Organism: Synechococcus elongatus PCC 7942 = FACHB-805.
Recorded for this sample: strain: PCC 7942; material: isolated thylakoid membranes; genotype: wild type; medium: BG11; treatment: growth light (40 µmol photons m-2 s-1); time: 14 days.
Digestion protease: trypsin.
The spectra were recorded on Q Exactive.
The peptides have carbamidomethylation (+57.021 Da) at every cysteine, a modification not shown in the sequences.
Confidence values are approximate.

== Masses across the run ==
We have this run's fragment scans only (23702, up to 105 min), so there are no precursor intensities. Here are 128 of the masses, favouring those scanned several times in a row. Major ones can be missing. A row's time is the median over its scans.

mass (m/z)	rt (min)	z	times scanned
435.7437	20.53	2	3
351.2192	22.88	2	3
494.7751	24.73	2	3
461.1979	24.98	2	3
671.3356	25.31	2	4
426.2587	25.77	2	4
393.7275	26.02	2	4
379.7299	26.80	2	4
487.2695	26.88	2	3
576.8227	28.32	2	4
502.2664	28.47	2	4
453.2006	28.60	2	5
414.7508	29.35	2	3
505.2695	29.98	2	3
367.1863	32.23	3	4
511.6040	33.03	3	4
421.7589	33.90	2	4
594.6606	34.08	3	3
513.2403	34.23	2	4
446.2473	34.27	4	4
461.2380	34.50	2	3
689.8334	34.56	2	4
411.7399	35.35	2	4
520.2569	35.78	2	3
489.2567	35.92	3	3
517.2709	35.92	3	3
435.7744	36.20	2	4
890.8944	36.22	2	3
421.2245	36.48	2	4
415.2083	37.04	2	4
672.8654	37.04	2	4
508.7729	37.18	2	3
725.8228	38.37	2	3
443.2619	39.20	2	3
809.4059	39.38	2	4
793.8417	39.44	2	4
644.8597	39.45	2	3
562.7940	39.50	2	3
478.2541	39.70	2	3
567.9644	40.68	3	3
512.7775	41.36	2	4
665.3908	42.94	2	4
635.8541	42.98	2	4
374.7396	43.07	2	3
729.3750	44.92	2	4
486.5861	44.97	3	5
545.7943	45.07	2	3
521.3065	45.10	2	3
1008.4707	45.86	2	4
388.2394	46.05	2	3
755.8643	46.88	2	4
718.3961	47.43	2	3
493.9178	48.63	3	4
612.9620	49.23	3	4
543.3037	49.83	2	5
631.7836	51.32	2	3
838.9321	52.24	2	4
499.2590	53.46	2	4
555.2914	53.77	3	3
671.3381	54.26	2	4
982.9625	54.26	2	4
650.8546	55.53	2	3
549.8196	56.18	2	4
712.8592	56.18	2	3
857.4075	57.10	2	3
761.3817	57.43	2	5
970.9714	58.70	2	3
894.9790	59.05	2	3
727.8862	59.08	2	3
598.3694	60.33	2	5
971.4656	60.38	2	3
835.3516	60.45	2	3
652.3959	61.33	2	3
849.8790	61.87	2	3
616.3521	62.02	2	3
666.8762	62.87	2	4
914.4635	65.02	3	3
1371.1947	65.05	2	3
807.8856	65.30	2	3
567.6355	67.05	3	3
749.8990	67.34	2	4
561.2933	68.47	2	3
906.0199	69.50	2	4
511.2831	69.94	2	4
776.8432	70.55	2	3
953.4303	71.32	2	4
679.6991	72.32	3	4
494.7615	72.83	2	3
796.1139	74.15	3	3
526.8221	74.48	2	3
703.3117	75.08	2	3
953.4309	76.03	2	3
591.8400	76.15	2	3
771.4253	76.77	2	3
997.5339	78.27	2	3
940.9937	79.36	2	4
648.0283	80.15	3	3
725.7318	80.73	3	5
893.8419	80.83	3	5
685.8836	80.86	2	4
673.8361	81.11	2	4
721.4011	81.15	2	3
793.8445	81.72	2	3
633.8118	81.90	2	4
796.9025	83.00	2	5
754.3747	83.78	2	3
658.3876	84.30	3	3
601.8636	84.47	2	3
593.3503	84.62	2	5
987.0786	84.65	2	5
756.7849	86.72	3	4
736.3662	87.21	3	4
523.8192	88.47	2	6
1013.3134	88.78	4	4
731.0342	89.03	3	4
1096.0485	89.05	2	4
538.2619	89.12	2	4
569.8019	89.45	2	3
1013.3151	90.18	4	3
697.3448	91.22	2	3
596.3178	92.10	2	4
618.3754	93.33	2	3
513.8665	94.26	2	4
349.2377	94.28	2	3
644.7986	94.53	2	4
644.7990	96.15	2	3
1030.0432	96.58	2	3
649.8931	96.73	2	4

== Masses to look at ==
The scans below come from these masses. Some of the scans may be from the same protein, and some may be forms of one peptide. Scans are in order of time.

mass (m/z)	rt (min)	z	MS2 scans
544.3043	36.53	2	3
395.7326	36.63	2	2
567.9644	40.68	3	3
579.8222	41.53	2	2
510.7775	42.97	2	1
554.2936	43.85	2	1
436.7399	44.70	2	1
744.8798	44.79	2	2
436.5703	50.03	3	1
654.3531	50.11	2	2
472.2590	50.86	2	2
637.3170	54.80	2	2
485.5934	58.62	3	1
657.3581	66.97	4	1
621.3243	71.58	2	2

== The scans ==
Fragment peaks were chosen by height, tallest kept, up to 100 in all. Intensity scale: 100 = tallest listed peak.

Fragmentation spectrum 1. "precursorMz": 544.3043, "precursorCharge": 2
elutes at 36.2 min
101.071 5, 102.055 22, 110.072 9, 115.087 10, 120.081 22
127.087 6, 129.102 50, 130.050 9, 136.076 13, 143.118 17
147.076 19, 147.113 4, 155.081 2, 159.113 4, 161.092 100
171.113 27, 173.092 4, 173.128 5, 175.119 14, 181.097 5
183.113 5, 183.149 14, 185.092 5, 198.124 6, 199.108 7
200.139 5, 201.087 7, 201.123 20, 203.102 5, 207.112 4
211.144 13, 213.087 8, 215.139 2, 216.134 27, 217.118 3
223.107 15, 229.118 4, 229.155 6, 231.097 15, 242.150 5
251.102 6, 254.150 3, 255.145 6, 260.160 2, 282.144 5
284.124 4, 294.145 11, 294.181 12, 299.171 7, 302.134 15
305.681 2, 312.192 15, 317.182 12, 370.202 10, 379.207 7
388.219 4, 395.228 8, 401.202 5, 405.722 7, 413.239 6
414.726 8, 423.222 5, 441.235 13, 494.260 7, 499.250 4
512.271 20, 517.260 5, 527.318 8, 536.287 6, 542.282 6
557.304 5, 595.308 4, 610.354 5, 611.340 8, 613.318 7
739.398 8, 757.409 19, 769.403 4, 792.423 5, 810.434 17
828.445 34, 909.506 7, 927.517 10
Annotated peaks: 102.055 Imm-E, 161.092 y2, 198.124 b2-18, 199.108 b2-17, 216.134 b2, 242.150 y3-18, 260.160 y3, 284.124 int. TEA-18, 294.181 int. TPL-18, 299.171 b3-18, 302.134 int. TEA, 305.681 b6-18^2, 312.192 int. TPL, 317.182 b3, 370.202 b7-18^2, 379.207 b7^2, 401.202 int. TEAV, 405.722 b8-18^2, 413.239 int. TPLT, 414.726 b8^2, 441.235 int. PLTE, 512.271 int. PLTEA, 527.318 b5, 610.354 b6-18, 611.340 b6-17, 739.398 b7-18, 757.409 b7, 810.434 b8-18, 828.445 b8, 909.506 b9-18, 927.517 b9
Putative peptide: SKTPLTEAVAA [0.99]
Source protein: C-phycocyanin alpha subunit (cpcA1, P13530) (or a close relative)

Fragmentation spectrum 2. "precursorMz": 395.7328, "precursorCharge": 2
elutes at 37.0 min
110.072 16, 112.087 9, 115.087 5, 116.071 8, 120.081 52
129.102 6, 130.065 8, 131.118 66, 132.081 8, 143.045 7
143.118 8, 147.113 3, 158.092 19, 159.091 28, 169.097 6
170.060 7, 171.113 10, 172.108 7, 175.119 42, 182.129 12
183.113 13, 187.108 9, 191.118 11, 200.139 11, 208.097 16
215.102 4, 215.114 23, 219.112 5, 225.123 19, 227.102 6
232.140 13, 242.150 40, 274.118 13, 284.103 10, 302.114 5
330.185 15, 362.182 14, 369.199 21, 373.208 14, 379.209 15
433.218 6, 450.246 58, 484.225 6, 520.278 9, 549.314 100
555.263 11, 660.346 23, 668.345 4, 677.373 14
Annotated peaks: 112.087 Imm-R-17, 120.081 Imm-F, 143.118 int. VA-28, 158.092 y1-17, 171.113 int. VA, 175.119 y1, 191.118 int. AF-28, 215.114 y2-17, 219.112 int. AF, 225.123 b2-17, 232.140 y2, 242.150 b2, 362.182 y3-17, 379.209 y3, 433.218 y4-17, 450.246 y4, 549.314 y5, 660.346 y6-17, 677.373 y6
Putative peptide: LQVAFGR [0.99]
Source protein: C-phycocyanin alpha subunit (cpcA1, P13530) (or a close relative)

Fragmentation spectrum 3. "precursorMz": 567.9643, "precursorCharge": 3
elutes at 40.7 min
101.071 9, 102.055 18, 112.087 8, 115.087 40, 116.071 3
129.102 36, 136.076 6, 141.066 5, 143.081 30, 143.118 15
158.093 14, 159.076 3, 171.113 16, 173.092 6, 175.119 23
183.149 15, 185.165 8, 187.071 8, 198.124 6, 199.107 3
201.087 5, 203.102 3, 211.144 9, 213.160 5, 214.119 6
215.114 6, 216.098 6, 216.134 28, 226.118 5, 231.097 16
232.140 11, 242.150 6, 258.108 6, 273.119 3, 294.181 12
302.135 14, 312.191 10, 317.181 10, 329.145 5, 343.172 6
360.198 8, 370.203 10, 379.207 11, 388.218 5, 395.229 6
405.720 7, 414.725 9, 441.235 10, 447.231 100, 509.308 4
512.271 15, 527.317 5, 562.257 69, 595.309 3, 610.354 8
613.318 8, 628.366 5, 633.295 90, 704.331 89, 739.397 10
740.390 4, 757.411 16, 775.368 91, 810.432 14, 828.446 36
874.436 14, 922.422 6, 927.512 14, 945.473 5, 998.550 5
Against scan 1, the neutral mass is about 614.28 Da heavier. Recurring here: that scan's b2, b3, b5, b7, b7^2, b8, b8^2 and b9. Shifted by that mass: scan 1's y2 to 775.368 (y8 here), y3 to 874.436 (y9 here).
Annotated peaks: 101.071 Imm-Q, 102.055 Imm-E, 112.087 Imm-R-17, 115.087 int. AA-28, 143.081 int. AA, 143.118 int. AV-28, 158.093 y1-17, 159.076 int. AD-28, 171.113 int. AV, 173.092 int. EA-28, 175.119 y1, 183.149 int. PL-28, 187.071 int. AD, 198.124 b2-18, 199.107 b2-17, 201.087 int. EA, 203.102 int. TE-28, 211.144 int. PL, 214.119 int. AAA, 215.114 y2-17, 216.098 int. SQ, 216.134 b2, 231.097 int. TE, 232.140 y2, 242.150 int. AVA, 258.108 int. AAD, 273.119 y5-17^2, 294.181 int. TPL-18, 302.135 int. TEA, 312.191 int. TPL, 317.181 b3, 329.145 int. AAAD, 343.172 y3-17, 360.198 y3, 370.203 b7-18^2, 379.207 b7^2, 405.720 b8-18^2, 414.725 b8^2, 441.235 int. PLTE, 447.231 y4, 509.308 b5-18, 512.271 int. PLTEA, 527.317 b5, 562.257 y5, 610.354 b6-18, 628.366 b6, 633.295 y6, 704.331 y7, 739.397 b7-18, 757.411 b7, 775.368 y8, 810.432 b8-18, 828.446 b8, 874.436 y9, 927.512 b9, 945.473 y10, 998.550 b10
Putative peptide: SKTPLTEAVAAADSQGR [0.99]
Source protein: C-phycocyanin alpha subunit (cpcA1, P13530) (or a close relative)

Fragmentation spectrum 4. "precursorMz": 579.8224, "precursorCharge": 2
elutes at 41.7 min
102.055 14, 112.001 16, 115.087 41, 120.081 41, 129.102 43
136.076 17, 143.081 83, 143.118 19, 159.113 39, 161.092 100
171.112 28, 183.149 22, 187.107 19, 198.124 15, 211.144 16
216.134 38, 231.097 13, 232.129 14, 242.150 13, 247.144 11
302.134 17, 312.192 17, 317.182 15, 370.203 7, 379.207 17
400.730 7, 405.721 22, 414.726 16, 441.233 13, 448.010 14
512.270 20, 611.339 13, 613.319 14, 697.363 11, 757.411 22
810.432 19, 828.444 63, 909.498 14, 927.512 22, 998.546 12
Compared with scan 1, this peptide measures about 71.04 Da heavier. Shared peaks include that scan's b2, b3, b7, b7^2, b8, b8^2, b9 and y2.
Annotated peaks: 102.055 Imm-E, 143.081 y2-18, 143.118 int. AV-28, 161.092 y2, 171.112 int. AV, 183.149 int. PL-28, 198.124 b2-18, 211.144 int. PL, 216.134 b2, 231.097 int. TE, 232.129 y3, 242.150 int. AVA, 302.134 int. TEA, 312.192 int. TPL, 317.182 b3, 370.203 b7-18^2, 379.207 b7^2, 405.721 b8-18^2, 414.726 b8^2, 441.233 int. PLTE, 512.270 int. PLTEA, 611.339 b6-17, 757.411 b7, 810.432 b8-18, 828.444 b8, 909.498 b9-18, 927.512 b9, 998.546 b10
Putative peptide: SKTPLTEAVAAA [0.99]
Source protein: C-phycocyanin alpha subunit (cpcA1, P13530) (or a close relative)

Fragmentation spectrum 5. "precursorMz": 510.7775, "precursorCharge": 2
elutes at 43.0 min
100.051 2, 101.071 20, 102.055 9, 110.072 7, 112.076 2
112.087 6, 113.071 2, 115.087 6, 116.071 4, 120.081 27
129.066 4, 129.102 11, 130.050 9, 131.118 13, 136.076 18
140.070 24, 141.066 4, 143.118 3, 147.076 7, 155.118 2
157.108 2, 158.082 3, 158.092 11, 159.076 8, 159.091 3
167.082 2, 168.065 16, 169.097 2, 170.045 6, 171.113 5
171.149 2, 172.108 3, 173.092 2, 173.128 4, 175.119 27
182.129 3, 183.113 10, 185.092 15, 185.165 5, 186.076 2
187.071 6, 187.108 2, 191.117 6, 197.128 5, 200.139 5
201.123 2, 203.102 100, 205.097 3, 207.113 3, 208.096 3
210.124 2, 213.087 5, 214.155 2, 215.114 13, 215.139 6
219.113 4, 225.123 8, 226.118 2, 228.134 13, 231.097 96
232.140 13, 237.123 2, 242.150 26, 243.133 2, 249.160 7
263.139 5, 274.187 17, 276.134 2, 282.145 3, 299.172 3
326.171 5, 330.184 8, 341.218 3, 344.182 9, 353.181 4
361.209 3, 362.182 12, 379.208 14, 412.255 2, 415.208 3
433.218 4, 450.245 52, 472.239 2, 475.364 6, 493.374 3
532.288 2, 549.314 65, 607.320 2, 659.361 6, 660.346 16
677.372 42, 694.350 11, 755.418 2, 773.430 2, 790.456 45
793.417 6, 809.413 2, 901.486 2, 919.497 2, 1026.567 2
Against scan 2, this peptide measures about 230.09 Da heavier. Recurring here: that scan's y1, y2, y3, y4, y5 and y6. Moved by the same mass: that scan's b2 to 472.239 (b4 here).
Annotated peaks: 101.071 Imm-Q, 102.055 Imm-E, 112.087 Imm-R-17, 120.081 Imm-F, 143.118 int. VA-28, 157.108 y1-18, 158.092 y1-17, 171.113 int. VA, 175.119 y1, 191.117 int. AF-28, 200.139 int. QV-28, 203.102 a2, 205.097 int. FG, 213.087 b2-18, 214.155 int. LQ-28, 215.114 y2-17, 215.139 int. EL-28, 219.113 int. AF, 225.123 int. EL-18, 228.134 int. QV, 231.097 b2, 232.140 y2, 242.150 int. LQ, 243.133 int. EL, 276.134 int. AFG, 299.172 int. QVA, 326.171 b3-18, 341.218 int. LQV, 344.182 b3, 362.182 y3-17, 379.208 y3, 412.255 int. LQVA, 433.218 y4-17, 450.245 y4, 472.239 b4, 532.288 y5-17, 549.314 y5, 660.346 y6-17, 677.372 y6, 773.430 y7-17, 790.456 y7, 901.486 y8-18, 919.497 y8
Putative peptide: TELQVAFGR [0.99]
Source protein: C-phycocyanin alpha subunit (cpcA1, P13530)

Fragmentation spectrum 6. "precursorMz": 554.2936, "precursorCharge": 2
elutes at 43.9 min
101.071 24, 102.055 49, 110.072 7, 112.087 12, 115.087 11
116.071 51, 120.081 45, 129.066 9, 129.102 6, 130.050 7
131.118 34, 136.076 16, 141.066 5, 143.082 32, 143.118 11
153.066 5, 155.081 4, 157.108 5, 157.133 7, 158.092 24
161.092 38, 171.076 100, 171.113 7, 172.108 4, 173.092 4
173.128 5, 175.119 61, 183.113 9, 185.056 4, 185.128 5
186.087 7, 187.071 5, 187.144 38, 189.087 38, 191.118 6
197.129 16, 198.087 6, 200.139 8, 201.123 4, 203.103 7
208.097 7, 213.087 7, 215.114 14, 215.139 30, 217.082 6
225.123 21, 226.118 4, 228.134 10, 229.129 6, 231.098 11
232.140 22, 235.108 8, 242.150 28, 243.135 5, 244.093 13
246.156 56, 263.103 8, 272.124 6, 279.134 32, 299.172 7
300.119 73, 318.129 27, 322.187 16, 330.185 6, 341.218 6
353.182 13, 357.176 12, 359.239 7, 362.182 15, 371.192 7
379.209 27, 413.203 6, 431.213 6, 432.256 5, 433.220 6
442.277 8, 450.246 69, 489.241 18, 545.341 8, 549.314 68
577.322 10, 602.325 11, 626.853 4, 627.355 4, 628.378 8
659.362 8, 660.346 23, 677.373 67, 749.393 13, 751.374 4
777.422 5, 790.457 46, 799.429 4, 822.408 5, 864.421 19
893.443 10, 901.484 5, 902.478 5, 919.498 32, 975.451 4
Compared with scan 5, the neutral mass is about 87.03 Da heavier. Recurring here: scan 5's y1, y2, y3, y4, y5, y6, y7 and y8. Shifted by that mass: that scan's b2 to 318.129 (b3 here), b3 to 431.213 (b4 here).
Annotated peaks: 101.071 Imm-Q, 102.055 Imm-E, 112.087 Imm-R-17, 120.081 Imm-F, 143.118 int. VA-28, 157.108 y1-18, 158.092 y1-17, 161.092 a2, 171.076 b2-18, 171.113 int. VA, 175.119 y1, 189.087 b2, 200.139 int. QV-28, 203.103 int. TE-28, 213.087 int. TE-18, 215.114 y2-17, 215.139 int. EL-28, 225.123 int. EL-18, 228.134 int. QV, 231.098 int. TE, 232.140 y2, 242.150 int. LQ, 243.135 int. EL, 299.172 int. QVA, 300.119 b3-18, 318.129 b3, 341.218 int. LQV, 353.182 int. ELQ-18, 362.182 y3-17, 371.192 int. ELQ, 379.209 y3, 413.203 b4-18, 431.213 b4, 433.220 y4-17, 450.246 y4, 549.314 y5, 660.346 y6-17, 677.373 y6, 790.457 y7, 901.484 y8-18, 902.478 y8-17, 919.498 y8
Putative peptide: STELQVAFGR [0.99]
Source protein: C-phycocyanin alpha subunit (cpcA1, P13530)

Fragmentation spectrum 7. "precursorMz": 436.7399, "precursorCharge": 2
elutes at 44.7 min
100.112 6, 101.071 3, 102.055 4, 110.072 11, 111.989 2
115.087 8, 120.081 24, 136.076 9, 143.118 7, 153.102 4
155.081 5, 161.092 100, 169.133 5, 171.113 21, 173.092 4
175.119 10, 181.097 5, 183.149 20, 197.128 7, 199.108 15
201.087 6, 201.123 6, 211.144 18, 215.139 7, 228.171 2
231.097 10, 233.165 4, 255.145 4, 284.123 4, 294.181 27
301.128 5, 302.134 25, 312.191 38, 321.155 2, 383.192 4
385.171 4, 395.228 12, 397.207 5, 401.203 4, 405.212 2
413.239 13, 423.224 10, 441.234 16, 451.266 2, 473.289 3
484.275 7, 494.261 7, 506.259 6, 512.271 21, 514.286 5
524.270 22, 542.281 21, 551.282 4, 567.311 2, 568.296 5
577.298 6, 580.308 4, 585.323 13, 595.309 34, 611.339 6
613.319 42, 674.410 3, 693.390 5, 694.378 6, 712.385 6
Compared with scan 1, this peptide measures about 215.13 Da lighter. The peaks in common include scan 1's y2. Moved by the same mass: scan 1's b5 to 312.191 (b3 here), b7 to 542.281 (b5 here), b8 to 613.319 (b6 here), b9 to 712.385 (b7 here).
Annotated peaks: 102.055 Imm-E, 161.092 y2, 171.113 a2, 173.092 int. EA-28, 181.097 b2-18, 183.149 int. PL-28, 197.128 int. LT-18, 199.108 b2, 201.087 int. EA, 211.144 int. PL, 215.139 int. LT, 231.097 int. TE, 284.123 int. TEA-18, 294.181 b3-18, 302.134 int. TEA, 312.191 b3, 395.228 b4-18, 401.203 int. TEAV, 413.239 b4, 441.234 int. PLTE, 512.271 int. PLTEA, 514.286 a5, 524.270 b5-18, 542.281 b5, 585.323 a6, 595.309 b6-18, 611.339 int. PLTEAV, 613.319 b6, 694.378 b7-18, 712.385 b7
Putative peptide: TPLTEAVAA [0.99]
Source protein: C-phycocyanin alpha subunit (cpcA1, P13530) (or a close relative)

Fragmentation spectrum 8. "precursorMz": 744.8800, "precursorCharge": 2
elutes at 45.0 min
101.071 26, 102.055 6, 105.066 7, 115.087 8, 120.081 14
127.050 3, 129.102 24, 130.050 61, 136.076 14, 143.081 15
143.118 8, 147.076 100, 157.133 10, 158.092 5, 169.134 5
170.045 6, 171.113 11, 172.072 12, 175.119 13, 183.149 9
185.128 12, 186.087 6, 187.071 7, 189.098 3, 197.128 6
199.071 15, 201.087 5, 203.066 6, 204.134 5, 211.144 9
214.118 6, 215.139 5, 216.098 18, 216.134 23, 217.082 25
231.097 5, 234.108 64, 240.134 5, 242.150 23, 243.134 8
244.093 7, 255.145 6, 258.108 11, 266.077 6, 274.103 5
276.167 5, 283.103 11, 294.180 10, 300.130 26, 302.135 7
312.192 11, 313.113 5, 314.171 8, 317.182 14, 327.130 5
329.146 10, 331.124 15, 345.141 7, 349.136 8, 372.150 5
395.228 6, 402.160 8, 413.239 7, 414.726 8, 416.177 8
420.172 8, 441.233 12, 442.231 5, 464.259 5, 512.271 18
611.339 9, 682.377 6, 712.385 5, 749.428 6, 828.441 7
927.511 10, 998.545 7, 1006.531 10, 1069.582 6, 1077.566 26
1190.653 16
Compared with scan 3, this peptide measures about 213.13 Da lighter. The peaks in common include that scan's b2, b3, b8, b8^2, b9 and b10. Shifted by that mass: that scan's y3 to 147.076 (y1 here), y4 to 234.108 (y2 here), y5 to 349.136 (y3 here), y6 to 420.172 (y4 here).
Annotated peaks: 101.071 Imm-Q, 102.055 Imm-E, 115.087 int. AA-28, 130.050 y1-17, 143.081 int. AA, 143.118 int. AV-28, 147.076 y1, 171.113 int. AV, 183.149 int. PL-28, 187.071 int. AD, 197.128 int. LT-18, 201.087 int. EA, 203.066 int. DS, 211.144 int. PL, 214.118 int. AAA, 215.139 int. LT, 216.098 y2-18, 216.134 b2, 217.082 y2-17, 231.097 int. TE, 234.108 y2, 242.150 int. AVA, 258.108 int. AAD, 274.103 int. ADS, 294.180 int. TPL-18, 302.135 int. TEA, 312.192 int. TPL, 317.182 b3, 329.146 int. AAAD, 331.124 y3-18, 345.141 int. AADS, 349.136 y3, 402.160 y4-18, 413.239 int. TPLT, 414.726 b8^2, 420.172 y4, 441.233 int. PLTE, 464.259 b9^2, 512.271 int. PLTEA, 611.339 b6-17, 828.441 b8, 927.511 b9, 998.545 b10, 1069.582 b11
Putative peptide: SKTPLTEAVAAADSQ [0.99]
Source protein: C-phycocyanin alpha subunit (cpcA1, P13530) (or a close relative)

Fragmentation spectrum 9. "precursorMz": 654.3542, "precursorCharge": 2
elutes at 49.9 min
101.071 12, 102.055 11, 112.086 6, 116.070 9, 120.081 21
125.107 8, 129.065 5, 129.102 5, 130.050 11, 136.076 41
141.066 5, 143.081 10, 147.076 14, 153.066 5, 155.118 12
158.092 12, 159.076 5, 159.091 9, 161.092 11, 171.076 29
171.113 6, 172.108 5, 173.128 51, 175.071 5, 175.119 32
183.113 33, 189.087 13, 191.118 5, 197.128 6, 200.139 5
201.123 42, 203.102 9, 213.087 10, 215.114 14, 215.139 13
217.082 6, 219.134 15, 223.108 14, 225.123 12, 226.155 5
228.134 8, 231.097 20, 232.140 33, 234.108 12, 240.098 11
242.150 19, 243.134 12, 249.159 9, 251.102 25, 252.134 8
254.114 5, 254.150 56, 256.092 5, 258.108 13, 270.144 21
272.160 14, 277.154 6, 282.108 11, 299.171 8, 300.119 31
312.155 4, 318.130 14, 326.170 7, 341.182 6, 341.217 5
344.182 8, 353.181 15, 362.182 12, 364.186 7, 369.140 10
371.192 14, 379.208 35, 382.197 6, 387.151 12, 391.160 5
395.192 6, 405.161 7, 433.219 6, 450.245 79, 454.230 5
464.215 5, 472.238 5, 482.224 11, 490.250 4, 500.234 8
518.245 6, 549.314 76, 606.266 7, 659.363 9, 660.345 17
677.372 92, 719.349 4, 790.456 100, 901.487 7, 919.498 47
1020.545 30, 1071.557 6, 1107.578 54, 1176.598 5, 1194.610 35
Against scan 6, the neutral mass is about 200.12 Da heavier. Shared peaks include scan 6's y1, y2, y3, y4, y5, y6, y7 and y8. Shifted by that mass: scan 6's b3 to 518.245 (b5 here).
Annotated peaks: 101.071 Imm-Q, 102.055 Imm-E, 112.086 Imm-R-17, 120.081 Imm-F, 147.076 int. SS-28, 158.092 y1-17, 161.092 int. ST-28, 171.076 int. ST-18, 171.113 int. VA, 173.128 a2, 175.071 int. SS, 175.119 y1, 183.113 b2-18, 189.087 int. ST, 200.139 int. QV-28, 201.123 b2, 203.102 int. TE-28, 213.087 int. TE-18, 215.114 y2-17, 215.139 int. EL-28, 225.123 int. EL-18, 228.134 int. QV, 231.097 int. TE, 232.140 y2, 242.150 int. LQ, 243.134 int. EL, 270.144 b3-18, 299.171 int. QVA, 300.119 int. STE-18, 318.130 int. STE, 326.170 int. TEL-18, 341.217 int. LQV, 344.182 int. TEL, 362.182 y3-17, 371.192 b4-18, 379.208 y3, 405.161 int. SSTE, 433.219 y4-17, 450.245 y4, 472.238 int. TELQ, 490.250 a5, 500.234 b5-18, 518.245 b5, 549.314 y5, 660.345 y6-17, 677.372 y6, 790.456 y7, 901.487 y8-18, 919.498 y8, 1020.545 y9, 1107.578 y10, 1176.598 y11-18, 1194.610 y11
Putative peptide: LSSTELQVAFGR [0.99]
Source protein: C-phycocyanin alpha subunit (cpcA1, P13530)

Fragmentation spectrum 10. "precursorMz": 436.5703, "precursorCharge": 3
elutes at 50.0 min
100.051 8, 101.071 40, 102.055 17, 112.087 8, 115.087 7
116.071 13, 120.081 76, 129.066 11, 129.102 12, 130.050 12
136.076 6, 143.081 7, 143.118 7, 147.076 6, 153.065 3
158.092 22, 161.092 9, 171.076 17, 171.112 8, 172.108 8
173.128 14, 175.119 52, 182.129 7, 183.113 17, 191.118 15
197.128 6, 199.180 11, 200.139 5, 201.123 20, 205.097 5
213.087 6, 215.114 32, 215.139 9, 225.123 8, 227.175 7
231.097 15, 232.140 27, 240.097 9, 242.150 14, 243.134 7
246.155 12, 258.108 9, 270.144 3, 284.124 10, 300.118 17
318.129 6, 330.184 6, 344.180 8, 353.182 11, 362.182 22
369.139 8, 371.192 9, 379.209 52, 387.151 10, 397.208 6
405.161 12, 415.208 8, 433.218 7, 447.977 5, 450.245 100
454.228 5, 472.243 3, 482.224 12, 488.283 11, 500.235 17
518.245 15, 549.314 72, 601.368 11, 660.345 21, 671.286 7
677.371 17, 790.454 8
The same neutral mass as scan 9, in a different charge state and at about the same time. Recurring here: scan 9's b5, y1, y2, y3, y4, y5, y6 and y7.
Annotated peaks: 101.071 Imm-Q, 102.055 Imm-E, 112.087 Imm-R-17, 120.081 Imm-F, 143.118 int. VA-28, 158.092 y1-17, 171.112 int. VA, 173.128 a2, 175.119 y1, 183.113 b2-18, 201.123 b2, 205.097 int. FG, 213.087 int. TE-18, 215.114 y2-17, 215.139 int. EL-28, 225.123 int. EL-18, 231.097 int. TE, 232.140 y2, 242.150 int. LQ, 243.134 int. EL, 270.144 b3-18, 300.118 int. STE-18, 318.129 int. STE, 344.180 int. TEL, 362.182 y3-17, 371.192 b4-18, 379.209 y3, 405.161 int. SSTE, 433.218 y4-17, 450.245 y4, 472.243 int. TELQ, 500.235 b5-18, 518.245 b5, 549.314 y5, 660.345 y6-17, 677.371 y6, 790.454 y7
Putative peptide: LSSTELQVAFGR [0.99]
Source protein: C-phycocyanin alpha subunit (cpcA1, P13530)

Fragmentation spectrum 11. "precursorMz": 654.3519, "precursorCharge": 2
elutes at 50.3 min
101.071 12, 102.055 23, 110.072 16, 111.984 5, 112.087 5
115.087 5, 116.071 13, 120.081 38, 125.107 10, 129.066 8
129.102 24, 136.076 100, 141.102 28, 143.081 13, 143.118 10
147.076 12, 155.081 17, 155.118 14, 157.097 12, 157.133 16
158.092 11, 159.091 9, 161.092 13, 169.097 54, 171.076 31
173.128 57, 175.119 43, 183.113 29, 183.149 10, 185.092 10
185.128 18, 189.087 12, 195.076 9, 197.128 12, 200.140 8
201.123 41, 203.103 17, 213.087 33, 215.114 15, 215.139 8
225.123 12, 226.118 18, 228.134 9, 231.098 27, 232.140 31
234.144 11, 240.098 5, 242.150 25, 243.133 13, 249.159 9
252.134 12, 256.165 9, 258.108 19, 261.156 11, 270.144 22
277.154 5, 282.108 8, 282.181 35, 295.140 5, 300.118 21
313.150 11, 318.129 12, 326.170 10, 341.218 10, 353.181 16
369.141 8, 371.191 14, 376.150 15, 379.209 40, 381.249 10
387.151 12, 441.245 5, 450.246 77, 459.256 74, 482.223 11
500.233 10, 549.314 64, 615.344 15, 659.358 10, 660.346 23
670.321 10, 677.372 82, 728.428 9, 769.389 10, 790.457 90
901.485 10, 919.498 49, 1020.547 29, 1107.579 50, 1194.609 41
Same neutral mass as scan 10, at another charge and at about the same time. Shared peaks include scan 10's b2, y1, y2, y3, y4, y5, y6 and y7.
Annotated peaks: 101.071 Imm-Q, 102.055 Imm-E, 112.087 Imm-R-17, 120.081 Imm-F, 158.092 y1-17, 161.092 int. ST-28, 171.076 int. ST-18, 173.128 a2, 175.119 y1, 183.113 b2-18, 189.087 int. ST, 200.140 int. QV-28, 201.123 b2, 203.103 int. TE-28, 213.087 int. TE-18, 215.114 y2-17, 215.139 int. EL-28, 225.123 int. EL-18, 228.134 int. QV, 231.098 int. TE, 232.140 y2, 242.150 int. LQ, 243.133 int. EL, 270.144 b3-18, 300.118 int. STE-18, 318.129 int. STE, 341.218 int. LQV, 371.191 b4-18, 379.209 y3, 450.246 y4, 500.233 b5-18, 549.314 y5, 660.346 y6-17, 677.372 y6, 790.457 y7, 901.485 y8-18, 919.498 y8, 1020.547 y9, 1107.579 y10, 1194.609 y11
Putative peptide: LSSTELQVAFGR [0.99]
Source protein: C-phycocyanin alpha subunit (cpcA1, P13530)

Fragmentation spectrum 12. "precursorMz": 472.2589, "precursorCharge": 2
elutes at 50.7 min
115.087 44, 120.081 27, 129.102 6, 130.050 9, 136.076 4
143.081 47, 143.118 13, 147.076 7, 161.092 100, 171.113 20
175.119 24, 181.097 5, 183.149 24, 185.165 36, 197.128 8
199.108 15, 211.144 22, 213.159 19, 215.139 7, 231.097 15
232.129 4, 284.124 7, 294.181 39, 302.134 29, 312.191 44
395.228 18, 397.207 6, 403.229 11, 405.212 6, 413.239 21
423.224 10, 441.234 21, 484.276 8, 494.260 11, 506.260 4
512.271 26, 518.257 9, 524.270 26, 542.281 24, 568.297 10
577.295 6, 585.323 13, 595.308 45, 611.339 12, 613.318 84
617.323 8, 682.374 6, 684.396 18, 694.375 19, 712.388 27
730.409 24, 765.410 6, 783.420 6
Compared with scan 7, the neutral mass is about 71.04 Da heavier. The peaks in common include scan 7's b2, b3, b4, b5, b6, b7 and y2.
Annotated peaks: 143.081 y2-18, 161.092 y2, 171.113 a2, 181.097 b2-18, 183.149 int. PL-28, 197.128 int. LT-18, 199.108 b2, 211.144 int. PL, 215.139 int. LT, 231.097 int. TE, 232.129 y3, 284.124 int. TEA-18, 294.181 b3-18, 302.134 int. TEA, 312.191 b3, 395.228 b4-18, 413.239 b4, 441.234 int. PLTE, 512.271 int. PLTEA, 524.270 b5-18, 542.281 b5, 585.323 a6, 595.308 b6-18, 611.339 int. PLTEAV, 613.318 b6, 684.396 a7, 694.375 b7-18, 712.388 b7, 765.410 b8-18, 783.420 b8
Putative peptide: TPLTEAVAAA [0.99]
Source protein: C-phycocyanin alpha subunit (cpcA1, P13530) (or a close relative)

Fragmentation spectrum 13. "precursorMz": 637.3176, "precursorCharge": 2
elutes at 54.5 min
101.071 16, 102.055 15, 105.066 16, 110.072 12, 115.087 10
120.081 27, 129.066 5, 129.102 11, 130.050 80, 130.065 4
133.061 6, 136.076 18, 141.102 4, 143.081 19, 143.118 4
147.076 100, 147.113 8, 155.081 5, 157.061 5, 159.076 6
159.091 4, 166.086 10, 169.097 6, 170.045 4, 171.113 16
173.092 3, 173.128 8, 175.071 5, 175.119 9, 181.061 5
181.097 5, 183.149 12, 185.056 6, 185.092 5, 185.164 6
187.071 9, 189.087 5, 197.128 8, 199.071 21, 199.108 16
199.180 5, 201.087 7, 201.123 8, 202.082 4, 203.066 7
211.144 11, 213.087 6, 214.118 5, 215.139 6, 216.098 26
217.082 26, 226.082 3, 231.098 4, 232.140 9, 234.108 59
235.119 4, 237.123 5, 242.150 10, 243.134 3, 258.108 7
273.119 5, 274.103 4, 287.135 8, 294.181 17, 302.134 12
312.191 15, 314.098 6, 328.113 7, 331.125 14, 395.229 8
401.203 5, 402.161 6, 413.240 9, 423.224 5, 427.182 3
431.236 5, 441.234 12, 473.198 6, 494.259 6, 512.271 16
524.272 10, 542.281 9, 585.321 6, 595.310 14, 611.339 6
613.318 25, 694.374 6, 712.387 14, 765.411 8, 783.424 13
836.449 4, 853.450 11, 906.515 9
Compared with scan 8, this peptide measures about 215.12 Da lighter. Recurring here: that scan's y1 and y2. Moved by the same mass: scan 8's b8 to 613.318 (b6 here), b9 to 712.387 (b7 here), b10 to 783.424 (b8 here).
Annotated peaks: 101.071 Imm-Q, 102.055 Imm-E, 115.087 int. AA-28, 129.066 y1-18, 130.050 y1-17, 143.081 int. AA, 147.076 y1, 159.076 int. AD-28, 171.113 a2, 173.092 int. EA-28, 175.071 int. DS-28, 181.097 b2-18, 183.149 int. PL-28, 185.056 int. DS-18, 187.071 int. AD, 197.128 int. LT-18, 199.108 b2, 201.087 int. EA, 203.066 int. DS, 211.144 int. PL, 213.087 int. TE-18, 214.118 int. AAA, 215.139 int. LT, 216.098 y2-18, 217.082 y2-17, 231.098 int. TE, 234.108 y2, 242.150 int. AVA, 258.108 int. AAD, 274.103 int. ADS, 294.181 b3-18, 302.134 int. TEA, 312.191 b3, 331.125 y3-18, 395.229 b4-18, 401.203 int. TEAV, 402.161 y4-18, 413.240 b4, 441.234 int. PLTE, 473.198 y5-18, 512.271 int. PLTEA, 524.272 b5-18, 542.281 b5, 585.321 a6, 595.310 b6-18, 611.339 int. PLTEAV, 613.318 b6, 694.374 b7-18, 712.387 b7, 765.411 b8-18, 783.424 b8, 836.449 b9-18
Putative peptide: TPLTEAVAAADSQ [0.99]
Source protein: C-phycocyanin alpha subunit (cpcA1, P13530) (or a close relative)

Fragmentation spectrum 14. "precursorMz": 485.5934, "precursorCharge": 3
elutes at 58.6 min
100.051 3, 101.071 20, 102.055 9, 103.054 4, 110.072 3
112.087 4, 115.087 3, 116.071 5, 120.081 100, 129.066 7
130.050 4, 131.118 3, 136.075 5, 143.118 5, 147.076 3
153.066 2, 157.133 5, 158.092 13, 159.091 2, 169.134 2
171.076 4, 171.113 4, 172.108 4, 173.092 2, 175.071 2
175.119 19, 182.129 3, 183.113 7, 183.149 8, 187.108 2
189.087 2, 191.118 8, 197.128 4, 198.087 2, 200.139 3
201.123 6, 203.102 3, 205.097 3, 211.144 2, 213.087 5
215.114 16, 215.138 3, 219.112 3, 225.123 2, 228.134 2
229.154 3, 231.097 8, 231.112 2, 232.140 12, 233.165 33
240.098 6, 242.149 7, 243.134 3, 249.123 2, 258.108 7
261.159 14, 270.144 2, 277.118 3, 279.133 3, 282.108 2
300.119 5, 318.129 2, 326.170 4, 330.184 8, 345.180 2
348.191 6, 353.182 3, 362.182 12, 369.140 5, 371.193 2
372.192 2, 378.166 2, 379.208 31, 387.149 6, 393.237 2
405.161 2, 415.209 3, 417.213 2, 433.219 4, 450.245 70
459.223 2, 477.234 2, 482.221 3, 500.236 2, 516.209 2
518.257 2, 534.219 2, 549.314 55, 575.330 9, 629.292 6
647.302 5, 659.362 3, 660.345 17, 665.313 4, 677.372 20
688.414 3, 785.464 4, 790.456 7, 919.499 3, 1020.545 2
Relative to scan 9, the neutral mass is about 147.06 Da heavier. The peaks in common include that scan's y2, y3, y4, y5, y6, y7, y8 and y9. Moved by the same mass: that scan's b2 to 348.191 (b3 here), b5 to 665.313 (b6 here).
Annotated peaks: 101.071 Imm-Q, 102.055 Imm-E, 112.087 Imm-R-17, 120.081 Imm-F, 143.118 int. VA-28, 147.076 int. SS-28, 158.092 y1-17, 171.076 int. ST-18, 171.113 int. VA, 175.071 int. SS, 175.119 y1, 183.113 int. LS-18, 189.087 int. ST, 191.118 int. AF-28, 200.139 int. QV-28, 201.123 int. LS, 203.102 int. TE-28, 205.097 int. FG, 213.087 int. TE-18, 215.114 y2-17, 215.138 int. EL-28, 219.112 int. AF, 225.123 int. EL-18, 228.134 int. QV, 231.097 int. TE, 232.140 y2, 233.165 a2, 242.149 int. LQ, 243.134 int. EL, 261.159 b2, 300.119 int. STE-18, 318.129 int. STE, 330.184 b3-18, 348.191 b3, 353.182 int. ELQ-18, 362.182 y3-17, 371.193 int. ELQ, 379.208 y3, 405.161 int. SSTE, 417.213 b4-18, 433.219 y4-17, 450.245 y4, 518.257 b5-18, 549.314 y5, 647.302 b6-18, 660.345 y6-17, 665.313 b6, 677.372 y6, 790.456 y7, 919.499 y8, 1020.545 y9
Putative peptide: FLSSTELQVAFGR [0.99]
Source protein: C-phycocyanin alpha subunit (cpcA1, P13530)

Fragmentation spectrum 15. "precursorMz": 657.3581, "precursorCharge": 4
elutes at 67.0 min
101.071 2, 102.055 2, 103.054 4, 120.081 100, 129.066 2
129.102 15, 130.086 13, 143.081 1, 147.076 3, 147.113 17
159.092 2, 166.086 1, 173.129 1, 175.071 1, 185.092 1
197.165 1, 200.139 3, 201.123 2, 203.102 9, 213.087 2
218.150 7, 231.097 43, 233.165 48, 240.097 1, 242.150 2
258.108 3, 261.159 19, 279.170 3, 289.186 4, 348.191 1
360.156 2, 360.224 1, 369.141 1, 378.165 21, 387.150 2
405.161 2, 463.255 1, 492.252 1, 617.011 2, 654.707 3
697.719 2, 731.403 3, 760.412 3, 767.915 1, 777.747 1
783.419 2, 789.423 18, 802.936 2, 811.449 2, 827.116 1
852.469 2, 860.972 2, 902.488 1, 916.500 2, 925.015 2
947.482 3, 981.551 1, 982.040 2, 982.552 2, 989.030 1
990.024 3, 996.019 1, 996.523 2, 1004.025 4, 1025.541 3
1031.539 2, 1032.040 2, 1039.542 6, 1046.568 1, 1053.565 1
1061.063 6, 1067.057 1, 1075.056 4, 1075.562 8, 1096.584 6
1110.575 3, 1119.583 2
Annotated peaks: 101.071 Imm-Q, 102.055 Imm-E, 120.081 Imm-F, 129.102 y1-18, 130.086 y1-17, 143.081 int. AA, 147.076 int. SS-28, 147.113 y1, 175.071 int. SS, 200.139 y2-18, 201.123 y2-17, 203.102 int. TE-28, 213.087 int. TE-18, 218.150 y2, 231.097 int. TE, 233.165 a2, 242.150 int. LQ, 261.159 b2, 289.186 y3, 348.191 b3, 360.224 y4, 405.161 int. SSTE, 617.011 y18^3, 654.707 y19^3, 697.719 y20^3, 731.403 y21^3, 760.412 y22^3, 789.423 y23^3, 802.936 y16-17^2, 811.449 y16^2, 827.116 y24^3, 852.469 y17-17^2, 916.500 y18-17^2, 925.015 y18^2, 981.551 y19^2, 996.523 b18-18^2
Putative peptide: FLSSTELQVAFGRFRQAASGLAAAK [0.99]
Source protein: C-phycocyanin alpha subunit (cpcA1, P13530)

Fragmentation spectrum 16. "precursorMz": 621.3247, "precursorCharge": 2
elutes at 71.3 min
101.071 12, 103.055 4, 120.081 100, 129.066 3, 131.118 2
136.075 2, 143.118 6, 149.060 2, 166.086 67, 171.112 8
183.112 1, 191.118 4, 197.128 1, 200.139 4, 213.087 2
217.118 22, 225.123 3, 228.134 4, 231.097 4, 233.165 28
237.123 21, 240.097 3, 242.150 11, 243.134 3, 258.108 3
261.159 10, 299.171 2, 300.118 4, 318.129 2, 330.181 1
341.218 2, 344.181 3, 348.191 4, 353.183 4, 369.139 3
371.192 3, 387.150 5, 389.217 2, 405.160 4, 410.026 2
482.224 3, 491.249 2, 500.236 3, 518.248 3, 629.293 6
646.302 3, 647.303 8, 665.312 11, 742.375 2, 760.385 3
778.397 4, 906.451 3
Relative to scan 14, the neutral mass is about 213.12 Da lighter. The peaks in common include scan 14's b2, b3 and b6. Shifted by that mass: that scan's y3 to 166.086 (y1 here), y4 to 237.123 (y2 here).
Annotated peaks: 101.071 Imm-Q, 120.081 Imm-F, 143.118 int. VA-28, 166.086 y1, 171.112 int. VA, 200.139 int. QV-28, 213.087 int. TE-18, 225.123 int. EL-18, 228.134 int. QV, 231.097 int. TE, 233.165 a2, 237.123 y2, 242.150 int. LQ, 243.134 int. EL, 261.159 b2, 299.171 int. QVA, 300.118 int. STE-18, 318.129 int. STE, 330.181 b3-18, 341.218 int. LQV, 344.181 int. TEL, 348.191 b3, 353.183 int. ELQ-18, 371.192 int. ELQ, 405.160 int. SSTE, 647.303 b6-18, 665.312 b6, 760.385 b7-18, 778.397 b7, 906.451 b8
Putative peptide: FLSSTELQVAF [0.99]
Source protein: C-phycocyanin alpha subunit (cpcA1, P13530)

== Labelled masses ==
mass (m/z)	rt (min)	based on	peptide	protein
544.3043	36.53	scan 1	SKTPLTEAVAA	cpcA1 (or a close relative)
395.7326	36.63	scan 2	LQVAFGR	cpcA1 (or a close relative)
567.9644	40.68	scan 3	SKTPLTEAVAAADSQGR	cpcA1 (or a close relative)
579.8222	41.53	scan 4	SKTPLTEAVAAA	cpcA1 (or a close relative)
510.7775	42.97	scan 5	TELQVAFGR	cpcA1
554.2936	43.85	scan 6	STELQVAFGR	cpcA1
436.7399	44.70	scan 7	TPLTEAVAA	cpcA1 (or a close relative)
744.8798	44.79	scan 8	SKTPLTEAVAAADSQ	cpcA1 (or a close relative)
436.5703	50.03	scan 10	LSSTELQVAFGR	cpcA1
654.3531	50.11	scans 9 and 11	LSSTELQVAFGR	cpcA1
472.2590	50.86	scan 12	TPLTEAVAAA	cpcA1 (or a close relative)
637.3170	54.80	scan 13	TPLTEAVAAADSQ	cpcA1 (or a close relative)
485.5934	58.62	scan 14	FLSSTELQVAFGR	cpcA1
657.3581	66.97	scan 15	FLSSTELQVAFGRFRQAASGLAAAK	cpcA1
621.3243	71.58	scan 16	FLSSTELQVAF	cpcA1

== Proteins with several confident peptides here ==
- Scans 1, 2, 3, 4, 5, 6, 7, 8, 9, 10, 11, 12, 13, 14, 15 and 16: 14 peptides of C-phycocyanin alpha subunit (cpcA1, P13530). These scans cover residues 2-43 of its 163 residues. 8 of the peptides could also come from a close relative.